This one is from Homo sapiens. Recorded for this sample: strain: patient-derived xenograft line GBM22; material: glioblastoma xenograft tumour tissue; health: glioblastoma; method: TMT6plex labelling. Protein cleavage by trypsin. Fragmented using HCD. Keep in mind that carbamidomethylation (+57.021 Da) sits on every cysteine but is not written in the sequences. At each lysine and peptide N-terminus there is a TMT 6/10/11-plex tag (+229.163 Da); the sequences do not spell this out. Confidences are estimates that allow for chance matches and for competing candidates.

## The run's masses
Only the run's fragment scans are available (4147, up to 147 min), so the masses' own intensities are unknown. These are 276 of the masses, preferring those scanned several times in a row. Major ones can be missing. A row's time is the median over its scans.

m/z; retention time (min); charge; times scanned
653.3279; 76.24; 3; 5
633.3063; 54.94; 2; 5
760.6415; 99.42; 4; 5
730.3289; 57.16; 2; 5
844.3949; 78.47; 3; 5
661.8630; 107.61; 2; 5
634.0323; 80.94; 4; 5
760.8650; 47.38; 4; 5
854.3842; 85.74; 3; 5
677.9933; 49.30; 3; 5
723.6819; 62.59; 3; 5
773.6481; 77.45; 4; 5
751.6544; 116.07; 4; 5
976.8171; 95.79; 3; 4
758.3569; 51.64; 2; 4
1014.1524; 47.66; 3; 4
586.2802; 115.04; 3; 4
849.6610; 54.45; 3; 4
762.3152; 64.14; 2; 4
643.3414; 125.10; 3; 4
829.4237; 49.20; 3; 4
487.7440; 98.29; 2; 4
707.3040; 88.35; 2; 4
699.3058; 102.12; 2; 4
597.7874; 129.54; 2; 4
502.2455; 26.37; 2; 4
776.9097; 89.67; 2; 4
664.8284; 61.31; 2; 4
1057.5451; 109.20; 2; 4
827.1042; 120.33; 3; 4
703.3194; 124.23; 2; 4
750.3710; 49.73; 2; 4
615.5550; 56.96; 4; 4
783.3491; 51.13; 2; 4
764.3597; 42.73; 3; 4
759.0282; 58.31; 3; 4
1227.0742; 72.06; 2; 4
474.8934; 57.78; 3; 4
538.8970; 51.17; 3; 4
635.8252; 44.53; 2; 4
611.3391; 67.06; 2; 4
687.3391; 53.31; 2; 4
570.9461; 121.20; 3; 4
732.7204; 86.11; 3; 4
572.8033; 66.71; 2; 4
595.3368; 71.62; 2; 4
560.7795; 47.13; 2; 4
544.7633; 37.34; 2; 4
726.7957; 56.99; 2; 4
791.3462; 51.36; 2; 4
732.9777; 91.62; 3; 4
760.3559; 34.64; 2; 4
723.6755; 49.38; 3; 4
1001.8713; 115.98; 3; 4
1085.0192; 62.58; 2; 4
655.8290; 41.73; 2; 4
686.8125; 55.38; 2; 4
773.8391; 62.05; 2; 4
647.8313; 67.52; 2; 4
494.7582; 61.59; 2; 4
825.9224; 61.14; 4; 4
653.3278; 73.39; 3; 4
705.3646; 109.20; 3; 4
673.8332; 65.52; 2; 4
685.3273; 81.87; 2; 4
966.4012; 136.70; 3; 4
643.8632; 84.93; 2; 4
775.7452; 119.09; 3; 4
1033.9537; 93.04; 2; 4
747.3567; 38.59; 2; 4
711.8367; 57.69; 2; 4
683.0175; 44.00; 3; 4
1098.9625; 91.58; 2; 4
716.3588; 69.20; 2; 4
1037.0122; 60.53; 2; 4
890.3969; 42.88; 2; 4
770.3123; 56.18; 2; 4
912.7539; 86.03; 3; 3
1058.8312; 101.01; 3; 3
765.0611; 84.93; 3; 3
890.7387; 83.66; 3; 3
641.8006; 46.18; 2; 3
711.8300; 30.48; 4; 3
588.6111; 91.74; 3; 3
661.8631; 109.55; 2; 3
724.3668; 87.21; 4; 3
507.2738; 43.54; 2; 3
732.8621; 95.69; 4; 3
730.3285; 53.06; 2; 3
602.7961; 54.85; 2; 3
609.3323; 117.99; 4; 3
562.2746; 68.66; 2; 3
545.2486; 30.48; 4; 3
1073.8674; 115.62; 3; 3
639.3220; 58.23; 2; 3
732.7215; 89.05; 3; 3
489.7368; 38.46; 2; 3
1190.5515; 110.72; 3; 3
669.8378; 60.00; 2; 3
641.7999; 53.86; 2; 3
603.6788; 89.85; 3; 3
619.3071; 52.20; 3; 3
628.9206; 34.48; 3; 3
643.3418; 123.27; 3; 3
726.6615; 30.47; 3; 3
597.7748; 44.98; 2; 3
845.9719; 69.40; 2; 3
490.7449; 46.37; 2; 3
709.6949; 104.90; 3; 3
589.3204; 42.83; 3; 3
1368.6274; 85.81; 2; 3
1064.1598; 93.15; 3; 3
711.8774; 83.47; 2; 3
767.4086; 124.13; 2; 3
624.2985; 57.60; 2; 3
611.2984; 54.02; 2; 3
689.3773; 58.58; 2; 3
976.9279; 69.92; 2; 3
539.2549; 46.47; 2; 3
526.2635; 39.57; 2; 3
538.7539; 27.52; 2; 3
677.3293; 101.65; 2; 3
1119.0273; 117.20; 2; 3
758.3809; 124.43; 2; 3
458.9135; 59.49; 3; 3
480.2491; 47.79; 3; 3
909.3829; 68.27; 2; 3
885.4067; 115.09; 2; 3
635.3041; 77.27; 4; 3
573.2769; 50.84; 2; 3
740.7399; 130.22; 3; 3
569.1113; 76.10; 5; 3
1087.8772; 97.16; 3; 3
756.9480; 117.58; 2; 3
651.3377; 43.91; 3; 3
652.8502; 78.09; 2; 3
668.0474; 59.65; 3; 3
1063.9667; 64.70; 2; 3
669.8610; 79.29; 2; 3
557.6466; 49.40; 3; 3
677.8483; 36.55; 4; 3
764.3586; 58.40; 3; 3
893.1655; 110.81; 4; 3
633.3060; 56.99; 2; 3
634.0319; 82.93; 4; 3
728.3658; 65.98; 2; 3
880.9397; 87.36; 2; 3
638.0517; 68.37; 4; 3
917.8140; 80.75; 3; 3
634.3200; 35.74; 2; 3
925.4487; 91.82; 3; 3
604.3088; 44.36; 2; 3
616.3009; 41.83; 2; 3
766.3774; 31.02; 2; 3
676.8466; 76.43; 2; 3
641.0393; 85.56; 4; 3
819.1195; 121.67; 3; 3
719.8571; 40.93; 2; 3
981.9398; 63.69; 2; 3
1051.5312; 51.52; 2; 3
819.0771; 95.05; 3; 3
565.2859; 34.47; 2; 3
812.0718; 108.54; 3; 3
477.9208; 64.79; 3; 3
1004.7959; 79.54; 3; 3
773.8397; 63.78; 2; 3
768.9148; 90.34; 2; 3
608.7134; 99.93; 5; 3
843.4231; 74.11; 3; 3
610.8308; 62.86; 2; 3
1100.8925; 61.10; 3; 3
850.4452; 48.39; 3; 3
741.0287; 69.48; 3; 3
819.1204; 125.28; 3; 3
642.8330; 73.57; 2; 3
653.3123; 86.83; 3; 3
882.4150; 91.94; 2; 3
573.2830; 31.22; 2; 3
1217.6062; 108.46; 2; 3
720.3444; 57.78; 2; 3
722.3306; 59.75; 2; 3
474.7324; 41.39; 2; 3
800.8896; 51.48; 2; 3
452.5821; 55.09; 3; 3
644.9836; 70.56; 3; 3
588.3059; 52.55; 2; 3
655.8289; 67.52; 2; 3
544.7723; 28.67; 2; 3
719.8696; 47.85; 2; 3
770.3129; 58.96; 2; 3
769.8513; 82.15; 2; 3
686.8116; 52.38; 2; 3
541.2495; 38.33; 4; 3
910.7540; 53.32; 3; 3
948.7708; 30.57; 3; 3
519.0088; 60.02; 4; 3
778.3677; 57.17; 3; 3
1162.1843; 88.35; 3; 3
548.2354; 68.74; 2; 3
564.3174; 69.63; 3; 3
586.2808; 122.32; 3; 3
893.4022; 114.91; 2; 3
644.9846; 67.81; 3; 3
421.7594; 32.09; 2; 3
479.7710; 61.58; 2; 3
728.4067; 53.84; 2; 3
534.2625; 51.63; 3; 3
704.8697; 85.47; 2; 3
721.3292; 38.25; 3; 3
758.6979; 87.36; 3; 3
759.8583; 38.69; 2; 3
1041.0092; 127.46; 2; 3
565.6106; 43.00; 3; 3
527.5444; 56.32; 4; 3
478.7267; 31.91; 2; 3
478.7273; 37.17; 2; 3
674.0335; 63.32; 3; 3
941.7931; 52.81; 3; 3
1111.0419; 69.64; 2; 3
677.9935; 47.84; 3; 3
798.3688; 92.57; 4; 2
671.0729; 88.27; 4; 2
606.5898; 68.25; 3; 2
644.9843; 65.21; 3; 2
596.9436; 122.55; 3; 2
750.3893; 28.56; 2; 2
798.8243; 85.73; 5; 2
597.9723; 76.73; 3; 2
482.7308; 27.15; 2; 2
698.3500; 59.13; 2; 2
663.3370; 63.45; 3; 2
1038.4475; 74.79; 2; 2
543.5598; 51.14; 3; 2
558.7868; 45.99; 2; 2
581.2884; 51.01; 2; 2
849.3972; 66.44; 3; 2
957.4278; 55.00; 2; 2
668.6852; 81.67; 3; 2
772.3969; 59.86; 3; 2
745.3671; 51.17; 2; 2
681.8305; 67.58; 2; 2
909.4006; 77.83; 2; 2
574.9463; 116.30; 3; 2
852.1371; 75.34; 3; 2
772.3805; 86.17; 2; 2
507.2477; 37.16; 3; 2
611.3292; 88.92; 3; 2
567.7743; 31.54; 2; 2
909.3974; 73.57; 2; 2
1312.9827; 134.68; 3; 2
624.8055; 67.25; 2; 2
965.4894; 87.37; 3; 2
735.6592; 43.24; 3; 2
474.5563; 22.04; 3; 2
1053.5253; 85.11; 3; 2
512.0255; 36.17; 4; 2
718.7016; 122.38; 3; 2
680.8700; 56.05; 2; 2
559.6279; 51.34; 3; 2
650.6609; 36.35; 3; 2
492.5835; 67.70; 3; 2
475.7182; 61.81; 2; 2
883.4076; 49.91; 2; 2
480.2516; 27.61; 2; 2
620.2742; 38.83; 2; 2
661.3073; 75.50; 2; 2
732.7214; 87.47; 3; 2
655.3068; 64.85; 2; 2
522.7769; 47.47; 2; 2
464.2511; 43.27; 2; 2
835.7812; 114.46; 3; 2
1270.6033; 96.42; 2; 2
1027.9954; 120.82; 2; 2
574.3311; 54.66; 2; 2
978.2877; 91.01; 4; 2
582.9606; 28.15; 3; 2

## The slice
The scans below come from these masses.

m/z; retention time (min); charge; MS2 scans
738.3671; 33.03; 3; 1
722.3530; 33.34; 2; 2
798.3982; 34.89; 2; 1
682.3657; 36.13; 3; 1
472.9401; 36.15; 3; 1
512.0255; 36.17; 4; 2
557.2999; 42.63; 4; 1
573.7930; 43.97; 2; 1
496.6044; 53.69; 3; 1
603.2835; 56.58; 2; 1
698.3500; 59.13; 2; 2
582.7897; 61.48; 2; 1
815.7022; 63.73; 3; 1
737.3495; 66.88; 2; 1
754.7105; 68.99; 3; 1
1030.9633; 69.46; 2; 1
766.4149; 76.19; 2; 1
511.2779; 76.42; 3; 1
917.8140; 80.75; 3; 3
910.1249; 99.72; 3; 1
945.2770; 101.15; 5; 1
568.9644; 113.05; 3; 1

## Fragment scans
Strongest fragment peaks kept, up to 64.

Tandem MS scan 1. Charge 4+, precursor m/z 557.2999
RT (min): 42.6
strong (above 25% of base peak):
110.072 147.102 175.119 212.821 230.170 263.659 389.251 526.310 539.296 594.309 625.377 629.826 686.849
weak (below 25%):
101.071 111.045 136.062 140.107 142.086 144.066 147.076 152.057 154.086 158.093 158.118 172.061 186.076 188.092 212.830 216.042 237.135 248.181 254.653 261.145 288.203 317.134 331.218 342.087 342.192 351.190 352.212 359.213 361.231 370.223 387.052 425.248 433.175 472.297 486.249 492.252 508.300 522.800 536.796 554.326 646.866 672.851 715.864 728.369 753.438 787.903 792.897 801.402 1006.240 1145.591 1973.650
Potential peptides:
* EIY(ph)KDANTQVHTLR [0.99]
Ion assignments:
Q immonium: 101.071
H immonium: 110.072
y1-NH3: 158.093
y1: 175.119
Y(ph) immonium: 216.042
cleaved tag: 230.170
internal VH: 237.135
y4-H2O 2+: 254.653
y4 2+: 263.659
y2: 288.203
a1: 331.218
b1: 359.213
y3: 389.251
b2: 472.297
y4-H2O: 508.300
y4: 526.310
b4 2+: 536.796
b5 2+: 594.309
y5: 625.377
b6 2+: 629.826
b7 2+: 686.849
b8-H2O 2+: 728.369
y6: 753.438
b9 2+: 801.402

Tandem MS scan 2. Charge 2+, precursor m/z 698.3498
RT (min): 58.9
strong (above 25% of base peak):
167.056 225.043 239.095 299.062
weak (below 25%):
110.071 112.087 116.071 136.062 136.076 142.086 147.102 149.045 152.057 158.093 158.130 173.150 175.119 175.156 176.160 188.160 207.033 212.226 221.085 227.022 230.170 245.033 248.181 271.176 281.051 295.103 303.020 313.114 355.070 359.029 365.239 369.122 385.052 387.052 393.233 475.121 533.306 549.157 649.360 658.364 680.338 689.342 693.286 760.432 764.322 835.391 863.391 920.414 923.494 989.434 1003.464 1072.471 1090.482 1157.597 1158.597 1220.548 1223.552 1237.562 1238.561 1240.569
Potential peptides:
* YY(ph)GAVGSTLR [0.90]
Ion assignments:
R-NH3 immonium: 112.087
Y immonium: 136.076
y1-NH3: 158.093
y1: 175.119
cleaved tag: 230.170
y2-NH3: 271.176
a1: 365.239
b1: 393.233
y5: 533.306
parent-H3PO4 2+: 649.360
parent-H2O 2+: 689.342
b3: 693.286
y8: 760.432
b4: 764.322
a5: 835.391
b5: 863.391
b6: 920.414
b7-H2O: 989.434
y9: 1003.464
b8-H2O: 1090.482

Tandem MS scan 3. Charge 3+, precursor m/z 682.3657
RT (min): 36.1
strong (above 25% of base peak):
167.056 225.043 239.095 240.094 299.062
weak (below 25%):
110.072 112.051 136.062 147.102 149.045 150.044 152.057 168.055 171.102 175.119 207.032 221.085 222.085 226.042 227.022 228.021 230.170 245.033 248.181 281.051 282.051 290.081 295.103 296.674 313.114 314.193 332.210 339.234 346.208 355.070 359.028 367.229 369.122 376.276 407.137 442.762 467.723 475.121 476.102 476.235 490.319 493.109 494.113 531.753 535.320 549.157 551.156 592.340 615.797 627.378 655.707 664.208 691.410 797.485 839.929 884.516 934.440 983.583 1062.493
Potential peptides:
* HPAGVY(ph)QVSGLHNK [0.90]
Ion assignments:
H immonium: 110.072
cleaved tag: 230.170
b4 2+: 296.674
y3 2+: 314.193
a1: 339.234
b5 2+: 346.208
b1: 367.229
y1: 376.276
y6 2+: 442.762
b6 2+: 467.723
y2: 490.319
b7 2+: 531.753
b3: 535.320
b4: 592.340
b9-H2O 2+: 615.797
y3: 627.378
b5: 691.410
y5: 797.485
y13 2+: 839.929
y6: 884.516
b6: 934.440
y7: 983.583
b7: 1062.493

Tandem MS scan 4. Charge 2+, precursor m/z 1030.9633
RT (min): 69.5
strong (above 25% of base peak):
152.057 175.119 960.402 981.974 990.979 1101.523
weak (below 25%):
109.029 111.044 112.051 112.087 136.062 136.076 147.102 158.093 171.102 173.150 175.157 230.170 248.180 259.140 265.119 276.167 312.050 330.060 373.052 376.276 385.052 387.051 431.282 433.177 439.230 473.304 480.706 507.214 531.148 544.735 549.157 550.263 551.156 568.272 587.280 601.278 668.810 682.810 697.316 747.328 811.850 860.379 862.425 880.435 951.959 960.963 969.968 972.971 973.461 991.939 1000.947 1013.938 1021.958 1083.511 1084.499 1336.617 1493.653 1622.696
Potential peptides:
* SREY(ph)DQLYEEYTR [0.98]
Ion assignments:
R-NH3 immonium: 112.087
Y immonium: 136.076
y1-NH3: 158.093
y1: 175.119
cleaved tag: 230.170
y2-NH3: 259.140
internal YT: 265.119
y2: 276.167
y3: 439.230
b2: 473.304
b6 2+: 544.735
y4-H2O: 550.263
y4: 568.272
b7 2+: 601.278
b8 2+: 682.810
y5: 697.316
b9 2+: 747.328
b10 2+: 811.850
y6: 860.379
b5: 960.402
y7: 973.461
parent-H3PO4 2+: 981.974
parent-H2O 2+: 1021.958
y8-H2O: 1083.511
y8-NH3: 1084.499
y8: 1101.523
b9: 1493.653
b10: 1622.696

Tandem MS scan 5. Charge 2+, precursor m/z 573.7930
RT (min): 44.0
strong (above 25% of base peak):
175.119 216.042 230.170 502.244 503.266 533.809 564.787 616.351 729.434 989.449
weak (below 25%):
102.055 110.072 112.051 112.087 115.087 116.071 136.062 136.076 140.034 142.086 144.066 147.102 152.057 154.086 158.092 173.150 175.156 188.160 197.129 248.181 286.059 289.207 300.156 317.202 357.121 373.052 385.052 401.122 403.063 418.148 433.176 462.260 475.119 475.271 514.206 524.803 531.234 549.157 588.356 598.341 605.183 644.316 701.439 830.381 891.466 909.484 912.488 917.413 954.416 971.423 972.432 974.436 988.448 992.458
Potential peptides:
* SGEILY(ph)R [0.99]
Ion assignments:
E immonium: 102.055
R-NH3 immonium: 112.087
Y immonium: 136.076
y1-NH3: 158.092
y1: 175.119
Y(ph) immonium: 216.042
cleaved tag: 230.170
a1: 289.207
internal GEI: 300.156
b1: 317.202
internal LY(ph): 357.121
y2-NH3: 401.122
y2: 418.148
a3: 475.271
b3: 503.266
y3-NH3: 514.206
parent-H3PO4 2+: 524.803
y3: 531.234
parent-H2O 2+: 564.787
a4: 588.356
b4-H2O: 598.341
b4: 616.351
y4: 644.316
a5: 701.439
b5: 729.434
y6: 830.381

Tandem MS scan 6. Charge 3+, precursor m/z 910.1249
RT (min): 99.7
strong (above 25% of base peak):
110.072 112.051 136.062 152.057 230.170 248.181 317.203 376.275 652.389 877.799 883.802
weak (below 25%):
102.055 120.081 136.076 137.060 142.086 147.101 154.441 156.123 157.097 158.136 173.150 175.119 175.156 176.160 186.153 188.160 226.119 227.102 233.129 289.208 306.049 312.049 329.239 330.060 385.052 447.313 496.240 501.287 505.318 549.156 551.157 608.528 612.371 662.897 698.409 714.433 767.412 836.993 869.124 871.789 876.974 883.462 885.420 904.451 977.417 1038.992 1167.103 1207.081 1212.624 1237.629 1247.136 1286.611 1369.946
Potential peptides:
* SPSSCNDLY(ph)ATVKDFEK [0.98]
Ion assignments:
E immonium: 102.055
F immonium: 120.081
Y immonium: 136.076
cleaved tag: 230.170
a1: 289.208
b1: 317.203
y1: 376.275
b3: 501.287
y2: 505.318
y6 2+: 612.371
y3: 652.389
y7 2+: 662.897
y8 2+: 698.409
y4: 767.412
parent-NH3 3+: 904.451
b7: 977.417
b14 2+: 1038.992

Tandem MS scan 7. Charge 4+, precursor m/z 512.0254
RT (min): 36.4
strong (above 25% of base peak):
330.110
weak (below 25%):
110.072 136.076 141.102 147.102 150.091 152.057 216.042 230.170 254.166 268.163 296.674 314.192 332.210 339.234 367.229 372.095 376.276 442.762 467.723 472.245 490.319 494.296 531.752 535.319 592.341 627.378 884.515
Same neutral mass as scan 3, at another charge and at about the same time. Shared peaks include scan 3's b6 2+, b7 2+, y1, y2, y3, y3 2+, y6 and y6 2+.
Potential peptides:
* HPAGVY(ph)QVSGLHNK [0.99]
Ion assignments:
H immonium: 110.072
Y immonium: 136.076
Y(ph) immonium: 216.042
cleaved tag: 230.170
b3 2+: 268.163
b4 2+: 296.674
y3 2+: 314.192
a1: 339.234
b1: 367.229
y1: 376.276
y6 2+: 442.762
b6 2+: 467.723
y2: 490.319
b7 2+: 531.752
b3: 535.319
b4: 592.341
y3: 627.378
y6: 884.515

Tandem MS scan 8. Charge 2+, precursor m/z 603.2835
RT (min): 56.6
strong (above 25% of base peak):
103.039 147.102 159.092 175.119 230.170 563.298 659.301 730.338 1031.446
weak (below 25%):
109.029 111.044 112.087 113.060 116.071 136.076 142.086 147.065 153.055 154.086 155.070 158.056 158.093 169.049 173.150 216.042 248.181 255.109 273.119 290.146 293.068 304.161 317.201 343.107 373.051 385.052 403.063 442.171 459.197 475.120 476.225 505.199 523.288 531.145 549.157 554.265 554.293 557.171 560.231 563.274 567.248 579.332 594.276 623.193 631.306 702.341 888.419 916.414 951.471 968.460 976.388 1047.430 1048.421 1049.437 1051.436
Potential peptides:
* SY(ph)VAWDR [0.99]
Ion assignments:
R-NH3 immonium: 112.087
Y immonium: 136.076
y1-NH3: 158.093
W immonium: 159.092
y1: 175.119
Y(ph) immonium: 216.042
cleaved tag: 230.170
y2-NH3: 273.119
y2: 290.146
b1: 317.201
internal Y(ph)V: 343.107
y3-NH3: 459.197
y3: 476.225
parent-H3PO4 2+: 554.293
b2: 560.231
parent-H2O 2+: 594.276
a3: 631.306
b3: 659.301
a4: 702.341
b4: 730.338
a5: 888.419
b5: 916.414
b6: 1031.446

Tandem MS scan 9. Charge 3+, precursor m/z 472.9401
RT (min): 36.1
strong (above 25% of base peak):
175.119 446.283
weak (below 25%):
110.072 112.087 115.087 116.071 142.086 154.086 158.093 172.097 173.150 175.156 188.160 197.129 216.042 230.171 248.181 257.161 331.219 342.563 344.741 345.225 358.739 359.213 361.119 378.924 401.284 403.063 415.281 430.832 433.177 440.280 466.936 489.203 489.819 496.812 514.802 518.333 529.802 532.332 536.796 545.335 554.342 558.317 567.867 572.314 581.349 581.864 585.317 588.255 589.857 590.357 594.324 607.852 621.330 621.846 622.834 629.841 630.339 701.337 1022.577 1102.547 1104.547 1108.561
Potential peptides:
* EKIY(ph)AVR [0.99]
Ion assignments:
R-NH3 immonium: 112.087
y1-NH3: 158.093
y1: 175.119
Y(ph) immonium: 216.042
cleaved tag: 230.171
y2-NH3: 257.161
a1: 331.219
y3: 345.225
b2 2+: 358.739
b1: 359.213
b3 2+: 415.281
parent-H3PO4 3+: 440.280
parent-H2O 3+: 466.936
y6 2+: 529.802
b4 2+: 536.796
b5 2+: 572.314
y4: 588.255
b6 2+: 621.846
y5: 701.337

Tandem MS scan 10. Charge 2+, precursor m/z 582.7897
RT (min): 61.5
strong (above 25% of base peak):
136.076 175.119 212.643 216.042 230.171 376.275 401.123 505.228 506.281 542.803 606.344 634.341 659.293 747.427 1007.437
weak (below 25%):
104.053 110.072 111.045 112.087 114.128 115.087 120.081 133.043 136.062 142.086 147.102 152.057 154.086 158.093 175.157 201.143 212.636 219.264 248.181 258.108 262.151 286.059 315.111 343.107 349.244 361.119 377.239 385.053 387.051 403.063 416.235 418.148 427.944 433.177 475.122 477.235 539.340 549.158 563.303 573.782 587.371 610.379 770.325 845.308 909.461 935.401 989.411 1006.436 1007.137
Potential peptides:
* FEGAIY(ph)R [0.99]
Ion assignments:
R-NH3 immonium: 112.087
F immonium: 120.081
Y immonium: 136.076
y1-NH3: 158.093
y1: 175.119
Y(ph) immonium: 216.042
cleaved tag: 230.171
internal EGA: 258.108
a1: 349.244
b1: 377.239
y2-NH3: 401.123
y2: 418.148
b2: 506.281
b3: 563.303
parent-H2O 2+: 573.782
a4: 606.344
b4: 634.341
y5: 659.293
b5: 747.427
y6-H2O: 770.325

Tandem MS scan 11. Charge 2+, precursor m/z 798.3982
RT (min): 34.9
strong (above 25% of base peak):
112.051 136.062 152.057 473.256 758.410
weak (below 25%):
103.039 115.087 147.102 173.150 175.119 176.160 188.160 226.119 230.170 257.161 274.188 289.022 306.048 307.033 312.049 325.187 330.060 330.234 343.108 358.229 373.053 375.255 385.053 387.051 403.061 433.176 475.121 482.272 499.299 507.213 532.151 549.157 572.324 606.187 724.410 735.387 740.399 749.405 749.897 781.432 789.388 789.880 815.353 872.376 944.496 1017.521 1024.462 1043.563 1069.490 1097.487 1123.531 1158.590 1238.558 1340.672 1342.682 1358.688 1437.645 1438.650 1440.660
Potential peptides:
* QDVY(ph)GPQPQVR [0.99]
Ion assignments:
y1: 175.119
cleaved tag: 230.170
y2-NH3: 257.161
y2: 274.188
internal PQV: 325.187
a1: 330.234
b1: 358.229
b2: 473.256
y4-NH3: 482.272
y4: 499.299
b3: 572.324
y6: 724.410
parent-H3PO4 2+: 749.405
y7: 781.432
parent-H2O 2+: 789.388
parent-NH3 2+: 789.880
b4: 815.353
b5: 872.376
y8: 1024.462
a7: 1069.490
b7: 1097.487
y9: 1123.531
y10: 1238.558

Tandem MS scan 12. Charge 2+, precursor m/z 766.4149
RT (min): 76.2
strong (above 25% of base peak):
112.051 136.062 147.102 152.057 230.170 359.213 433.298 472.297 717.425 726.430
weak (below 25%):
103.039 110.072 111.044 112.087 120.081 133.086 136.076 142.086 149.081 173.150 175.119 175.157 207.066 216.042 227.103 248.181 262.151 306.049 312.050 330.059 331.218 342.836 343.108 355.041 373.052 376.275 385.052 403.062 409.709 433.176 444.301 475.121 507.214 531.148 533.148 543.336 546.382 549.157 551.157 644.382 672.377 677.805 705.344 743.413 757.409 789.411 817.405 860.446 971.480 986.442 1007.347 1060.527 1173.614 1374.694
Potential peptides:
* EIAEAY(ph)LGK [0.99]
Ion assignments:
Y immonium: 136.076
Y(ph) immonium: 216.042
cleaved tag: 230.170
a1: 331.218
b1: 359.213
y1: 376.275
y2: 433.298
a2: 444.301
b2: 472.297
b3: 543.336
y3: 546.382
a4: 644.382
b4: 672.377
parent-H3PO4 2+: 717.425
b5: 743.413
parent-H2O 2+: 757.409
y4: 789.411
y5: 860.446
y6-H2O: 971.480
b6: 986.442
y7: 1060.527
y8: 1173.614

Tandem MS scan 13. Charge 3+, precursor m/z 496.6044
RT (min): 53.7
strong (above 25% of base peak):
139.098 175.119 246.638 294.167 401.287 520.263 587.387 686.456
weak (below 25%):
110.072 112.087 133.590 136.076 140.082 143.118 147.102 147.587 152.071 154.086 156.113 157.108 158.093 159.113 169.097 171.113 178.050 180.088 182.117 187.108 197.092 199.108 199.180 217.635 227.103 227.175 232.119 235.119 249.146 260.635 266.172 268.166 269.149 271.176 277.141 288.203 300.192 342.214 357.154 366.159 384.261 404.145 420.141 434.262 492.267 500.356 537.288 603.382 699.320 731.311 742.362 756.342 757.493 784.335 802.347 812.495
Potential peptides: no peptide assigned

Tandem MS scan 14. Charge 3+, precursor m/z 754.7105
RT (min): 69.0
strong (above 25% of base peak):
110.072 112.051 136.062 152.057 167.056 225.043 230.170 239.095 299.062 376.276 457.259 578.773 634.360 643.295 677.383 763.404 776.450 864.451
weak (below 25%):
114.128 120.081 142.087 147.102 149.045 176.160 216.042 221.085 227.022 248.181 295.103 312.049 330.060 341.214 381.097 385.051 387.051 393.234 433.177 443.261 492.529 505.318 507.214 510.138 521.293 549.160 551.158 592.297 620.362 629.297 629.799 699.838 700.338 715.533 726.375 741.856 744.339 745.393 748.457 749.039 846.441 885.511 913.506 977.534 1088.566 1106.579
Potential peptides:
* YQVGVHY(ph)ELTEEEK [0.99]
Ion assignments:
H immonium: 110.072
Y(ph) immonium: 216.042
cleaved tag: 230.170
y1: 376.276
internal HY(ph): 381.097
b1: 393.234
b6 2+: 457.259
y2: 505.318
internal HY(ph)E: 510.138
b2: 521.293
b7 2+: 578.773
b3: 620.362
y3: 634.360
b8 2+: 643.295
b4: 677.383
b9 2+: 699.838
b9 2+ iso1: 700.338
y4-H2O: 745.393
a5: 748.457
parent-NH3 3+: 749.039
y4: 763.404
b5: 776.450
y5-H2O: 846.441
y5: 864.451
a6: 885.511
b6: 913.506
y6: 977.534
y7-H2O: 1088.566
y7: 1106.579

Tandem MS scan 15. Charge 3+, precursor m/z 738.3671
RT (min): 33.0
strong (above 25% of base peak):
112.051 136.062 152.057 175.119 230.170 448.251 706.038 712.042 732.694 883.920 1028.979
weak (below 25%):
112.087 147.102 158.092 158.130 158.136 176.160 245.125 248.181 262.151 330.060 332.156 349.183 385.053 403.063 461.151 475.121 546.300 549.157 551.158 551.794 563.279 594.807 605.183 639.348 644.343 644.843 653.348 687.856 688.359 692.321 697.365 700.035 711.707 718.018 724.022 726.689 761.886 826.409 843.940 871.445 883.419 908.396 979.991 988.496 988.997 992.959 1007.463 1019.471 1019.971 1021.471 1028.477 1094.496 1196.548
Potential peptides:
* Y(ph)KSTTSVSEEDVSSR [0.85]
Ion assignments:
R-NH3 immonium: 112.087
y1-NH3: 158.092
y1: 175.119
cleaved tag: 230.170
y2-NH3: 245.125
y2: 262.151
y3-NH3: 332.156
y3: 349.183
y4: 448.251
internal SEED: 461.151
y5: 563.279
b6-H2O 2+: 594.807
b7-H2O 2+: 644.343
b7-H2O 2+ iso1: 644.843
b7 2+: 653.348
b8-H2O 2+: 687.856
b8-H2O 2+ iso1: 688.359
y6: 692.321
parent-NH3 3+: 732.694
b11 2+: 883.419
y8: 908.396
y9: 1007.463
y10: 1094.496

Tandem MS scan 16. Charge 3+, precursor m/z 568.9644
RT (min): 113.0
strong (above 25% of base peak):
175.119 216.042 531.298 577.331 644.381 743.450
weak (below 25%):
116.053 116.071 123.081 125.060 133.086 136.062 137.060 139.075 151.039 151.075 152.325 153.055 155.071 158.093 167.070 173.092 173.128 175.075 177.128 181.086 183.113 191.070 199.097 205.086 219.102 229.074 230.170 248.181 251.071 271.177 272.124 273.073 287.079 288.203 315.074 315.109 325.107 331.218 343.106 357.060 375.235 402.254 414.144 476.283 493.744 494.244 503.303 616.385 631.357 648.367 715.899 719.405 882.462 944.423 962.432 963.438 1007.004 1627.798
Potential peptides:
* TAEIVY(ph)AATTSLR [0.99]
Ion assignments:
y1-NH3: 158.093
internal AT: 173.092
y1: 175.119
Y(ph) immonium: 216.042
cleaved tag: 230.170
y2-NH3: 271.177
internal Y(ph)A-CO: 287.079
y2: 288.203
internal Y(ph)A: 315.074
internal VY(ph)-CO: 315.109
b1: 331.218
internal VY(ph): 343.106
y3: 375.235
b2: 402.254
internal VY(ph)A: 414.144
y4: 476.283
a3: 503.303
b3: 531.298
y5: 577.331
a4: 616.385
b4: 644.381
y6: 648.367
y7: 719.405
b5: 743.450
y8-H2O: 944.423
y8: 962.432
y8 iso1: 963.438

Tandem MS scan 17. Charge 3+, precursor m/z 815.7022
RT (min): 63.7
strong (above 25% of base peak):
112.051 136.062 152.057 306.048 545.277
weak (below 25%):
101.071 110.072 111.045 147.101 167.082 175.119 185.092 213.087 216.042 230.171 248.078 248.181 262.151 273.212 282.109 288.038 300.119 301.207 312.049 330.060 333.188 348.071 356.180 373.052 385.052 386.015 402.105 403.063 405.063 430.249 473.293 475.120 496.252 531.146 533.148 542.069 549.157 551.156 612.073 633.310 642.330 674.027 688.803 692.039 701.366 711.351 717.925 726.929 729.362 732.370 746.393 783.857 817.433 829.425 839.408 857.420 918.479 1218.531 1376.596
Potential peptides:
* AEDPSQPDSAGY(ph)TALHYASR [0.98]
Ion assignments:
Q immonium: 101.071
H immonium: 110.072
y1: 175.119
Y(ph) immonium: 216.042
cleaved tag: 230.171
y2: 262.151
a1: 273.212
internal DPS-H2O: 282.109
internal DPS: 300.119
b1: 301.207
y3: 333.188
internal GY(ph)T: 402.105
b2: 430.249
y4: 496.252
b3: 545.277
y5: 633.310
b4: 642.330
y12 2+: 688.803
a5: 701.366
b5-H2O: 711.351
b5: 729.362
y6: 746.393
y7: 817.433
a6: 829.425
b6-H2O: 839.408
b6: 857.420
y8: 918.479
y10: 1218.531
y12: 1376.596

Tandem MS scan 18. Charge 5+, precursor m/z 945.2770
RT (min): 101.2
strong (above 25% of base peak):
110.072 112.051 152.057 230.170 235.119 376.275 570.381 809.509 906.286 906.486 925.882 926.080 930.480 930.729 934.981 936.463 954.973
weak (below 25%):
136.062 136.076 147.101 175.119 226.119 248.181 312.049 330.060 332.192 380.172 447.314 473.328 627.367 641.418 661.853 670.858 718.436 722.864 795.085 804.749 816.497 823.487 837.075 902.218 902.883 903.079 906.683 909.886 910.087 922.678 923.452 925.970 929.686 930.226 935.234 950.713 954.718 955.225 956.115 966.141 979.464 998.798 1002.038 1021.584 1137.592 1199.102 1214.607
Potential peptides:
* LS(ph)RGSIDREDGS(ph)LQGPIGNQHIY(ph)QPVGKPDPAAPPK [0.50]
* LSRGS(ph)IDREDGS(ph)LQGPIGNQHIY(ph)QPVGKPDPAAPPK [0.25]
Localization is not certain.
Ion assignments for the first candidate:
H immonium: 110.072
Y immonium: 136.076
cleaved tag: 230.170
y1: 376.275
y2: 473.328
y3: 570.381
internal GKPD: 627.367
y4: 641.418
b10-H3PO4 2+: 670.858
y10 2+: 718.436
y6: 809.509
y12 2+: 816.497
internal PVGKPD: 823.487
y14 2+: 1002.038
y8: 1021.584

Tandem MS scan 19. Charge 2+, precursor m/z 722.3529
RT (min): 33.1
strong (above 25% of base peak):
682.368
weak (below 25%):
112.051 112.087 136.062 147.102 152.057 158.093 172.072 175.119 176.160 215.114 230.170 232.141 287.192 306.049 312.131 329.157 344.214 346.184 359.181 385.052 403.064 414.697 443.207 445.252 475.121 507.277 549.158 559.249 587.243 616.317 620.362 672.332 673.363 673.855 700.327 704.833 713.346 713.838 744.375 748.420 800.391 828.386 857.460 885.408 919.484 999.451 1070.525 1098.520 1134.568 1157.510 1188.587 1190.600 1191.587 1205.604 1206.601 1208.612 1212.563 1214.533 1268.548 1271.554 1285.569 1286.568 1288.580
Potential peptides:
* GGY(ph)LQGNVNGR [0.99]
Ion assignments:
R-NH3 immonium: 112.087
y1-NH3: 158.093
y1: 175.119
y2-NH3: 215.114
cleaved tag: 230.170
y2: 232.141
b1: 287.192
y3-NH3: 329.157
b2: 344.214
y3: 346.184
y4: 445.252
a3: 559.249
b3: 587.243
y6: 616.317
a4: 672.332
parent-H3PO4 2+: 673.363
b4: 700.327
parent-H2O 2+: 713.346
parent-NH3 2+: 713.838
y7: 744.375
a5: 800.391
b5: 828.386
y8: 857.460
b6: 885.408
b7: 999.451
a8: 1070.525
b8: 1098.520
y10: 1157.510
b9: 1212.563

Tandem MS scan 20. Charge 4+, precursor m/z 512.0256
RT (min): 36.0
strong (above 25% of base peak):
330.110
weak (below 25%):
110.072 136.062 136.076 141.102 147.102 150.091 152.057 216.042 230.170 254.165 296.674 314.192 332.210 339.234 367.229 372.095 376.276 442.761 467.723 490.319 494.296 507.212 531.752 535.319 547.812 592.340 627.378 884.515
Same precursor as scan 7 and at about the same time. Recurring here: scan 7's b6 2+, b7 2+, y1, y2, y3, y3 2+, y6 and y6 2+.
Potential peptides:
* HPAGVY(ph)QVSGLHNK [0.99]
Ion assignments:
H immonium: 110.072
Y immonium: 136.076
Y(ph) immonium: 216.042
cleaved tag: 230.170
b4 2+: 296.674
y3 2+: 314.192
a1: 339.234
b1: 367.229
y1: 376.276
y6 2+: 442.761
b6 2+: 467.723
y2: 490.319
b7 2+: 531.752
b3: 535.319
y8-NH3 2+: 547.812
b4: 592.340
y3: 627.378
y6: 884.515

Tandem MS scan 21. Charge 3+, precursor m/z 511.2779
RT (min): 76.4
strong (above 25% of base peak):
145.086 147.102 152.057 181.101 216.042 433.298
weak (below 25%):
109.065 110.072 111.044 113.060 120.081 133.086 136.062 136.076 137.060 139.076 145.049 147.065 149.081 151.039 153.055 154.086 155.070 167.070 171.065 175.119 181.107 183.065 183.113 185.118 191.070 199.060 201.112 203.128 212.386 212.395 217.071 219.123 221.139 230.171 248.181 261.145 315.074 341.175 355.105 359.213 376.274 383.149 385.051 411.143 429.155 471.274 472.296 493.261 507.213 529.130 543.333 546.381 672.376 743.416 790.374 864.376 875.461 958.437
The same neutral mass as scan 12, in a different charge state and at about the same time. Shared peaks include scan 12's b1, b2, b3, b4, b5, y1, y2 and y3.
Potential peptides:
* EIAEAY(ph)LGK [0.99]
Ion assignments:
Y immonium: 136.076
Y(ph) immonium: 216.042
cleaved tag: 230.171
b1: 359.213
y1: 376.274
y2: 433.298
b2: 472.296
b3: 543.333
y3: 546.381
b4: 672.376
b5: 743.416

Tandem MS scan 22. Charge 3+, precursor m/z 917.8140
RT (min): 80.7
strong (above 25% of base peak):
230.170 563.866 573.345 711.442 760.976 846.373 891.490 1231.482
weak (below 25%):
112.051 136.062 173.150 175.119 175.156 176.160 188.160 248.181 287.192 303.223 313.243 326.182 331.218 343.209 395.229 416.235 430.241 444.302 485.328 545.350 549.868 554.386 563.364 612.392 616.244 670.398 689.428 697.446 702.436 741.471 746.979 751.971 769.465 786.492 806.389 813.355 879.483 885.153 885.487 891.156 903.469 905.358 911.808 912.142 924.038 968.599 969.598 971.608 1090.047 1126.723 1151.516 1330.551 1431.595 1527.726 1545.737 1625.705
Potential peptides:
* TLEPVKPPTVPNDY(ph)MTSPAR [0.99]
Ion assignments:
y1: 175.119
cleaved tag: 230.170
a1: 303.223
y3-NH3: 326.182
b1: 331.218
y3: 343.209
internal PPTV: 395.229
y4: 430.241
b2: 444.302
a3: 545.350
internal PVK: 554.386
b6 2+: 563.866
b3: 573.345
b7 2+: 612.392
y10 2+: 616.244
b4: 670.398
b9-H2O 2+: 702.436
b9 2+: 711.442
a5: 741.471
b10-H2O 2+: 751.971
b10 2+: 760.976
b5: 769.465
y14 2+: 813.355
parent-H3PO4 3+: 885.153
parent-H3PO4 3+ iso1: 885.487
y7: 905.358
parent-H2O 3+: 911.808
parent-NH3 3+: 912.142
b13 2+: 924.038
y17 2+: 1090.047
b6: 1126.723
y10: 1231.482
y11: 1330.551
y12: 1431.595
y14: 1625.705

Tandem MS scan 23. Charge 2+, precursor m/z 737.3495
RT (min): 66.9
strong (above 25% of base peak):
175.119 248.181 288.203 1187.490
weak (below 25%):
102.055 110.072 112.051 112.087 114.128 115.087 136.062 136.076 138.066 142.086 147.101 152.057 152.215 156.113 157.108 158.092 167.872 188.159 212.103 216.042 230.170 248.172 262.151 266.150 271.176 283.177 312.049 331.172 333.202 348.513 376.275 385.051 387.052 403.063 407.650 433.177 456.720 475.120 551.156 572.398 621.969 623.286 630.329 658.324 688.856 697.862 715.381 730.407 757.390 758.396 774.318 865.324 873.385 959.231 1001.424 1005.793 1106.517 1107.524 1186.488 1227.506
Potential peptides: unidentified

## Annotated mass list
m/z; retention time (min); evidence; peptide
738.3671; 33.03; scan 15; Y(ph)KSTTSVSEEDVSSR
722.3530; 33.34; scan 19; GGY(ph)LQGNVNGR
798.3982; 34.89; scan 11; QDVY(ph)GPQPQVR
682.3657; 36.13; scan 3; HPAGVY(ph)QVSGLHNK
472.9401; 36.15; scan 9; EKIY(ph)AVR
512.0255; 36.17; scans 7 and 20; HPAGVY(ph)QVSGLHNK
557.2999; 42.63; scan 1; EIY(ph)KDANTQVHTLR
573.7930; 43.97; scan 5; SGEILY(ph)R
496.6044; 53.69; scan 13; no label
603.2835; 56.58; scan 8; SY(ph)VAWDR
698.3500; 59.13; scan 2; YY(ph)GAVGSTLR
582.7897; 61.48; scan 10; FEGAIY(ph)R
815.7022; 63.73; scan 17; AEDPSQPDSAGY(ph)TALHYASR
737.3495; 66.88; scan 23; no label
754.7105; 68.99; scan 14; YQVGVHY(ph)ELTEEEK
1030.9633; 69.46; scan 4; SREY(ph)DQLYEEYTR
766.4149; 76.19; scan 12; EIAEAY(ph)LGK
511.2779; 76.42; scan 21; EIAEAY(ph)LGK
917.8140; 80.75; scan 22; TLEPVKPPTVPNDY(ph)MTSPAR
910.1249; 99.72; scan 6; SPSSCNDLY(ph)ATVKDFEK
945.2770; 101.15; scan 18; LS(ph)RGSIDREDGS(ph)LQGPIGNQHIY(ph)QPVGKPDPAAPPK (uncertain)
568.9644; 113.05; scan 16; TAEIVY(ph)AATTSLR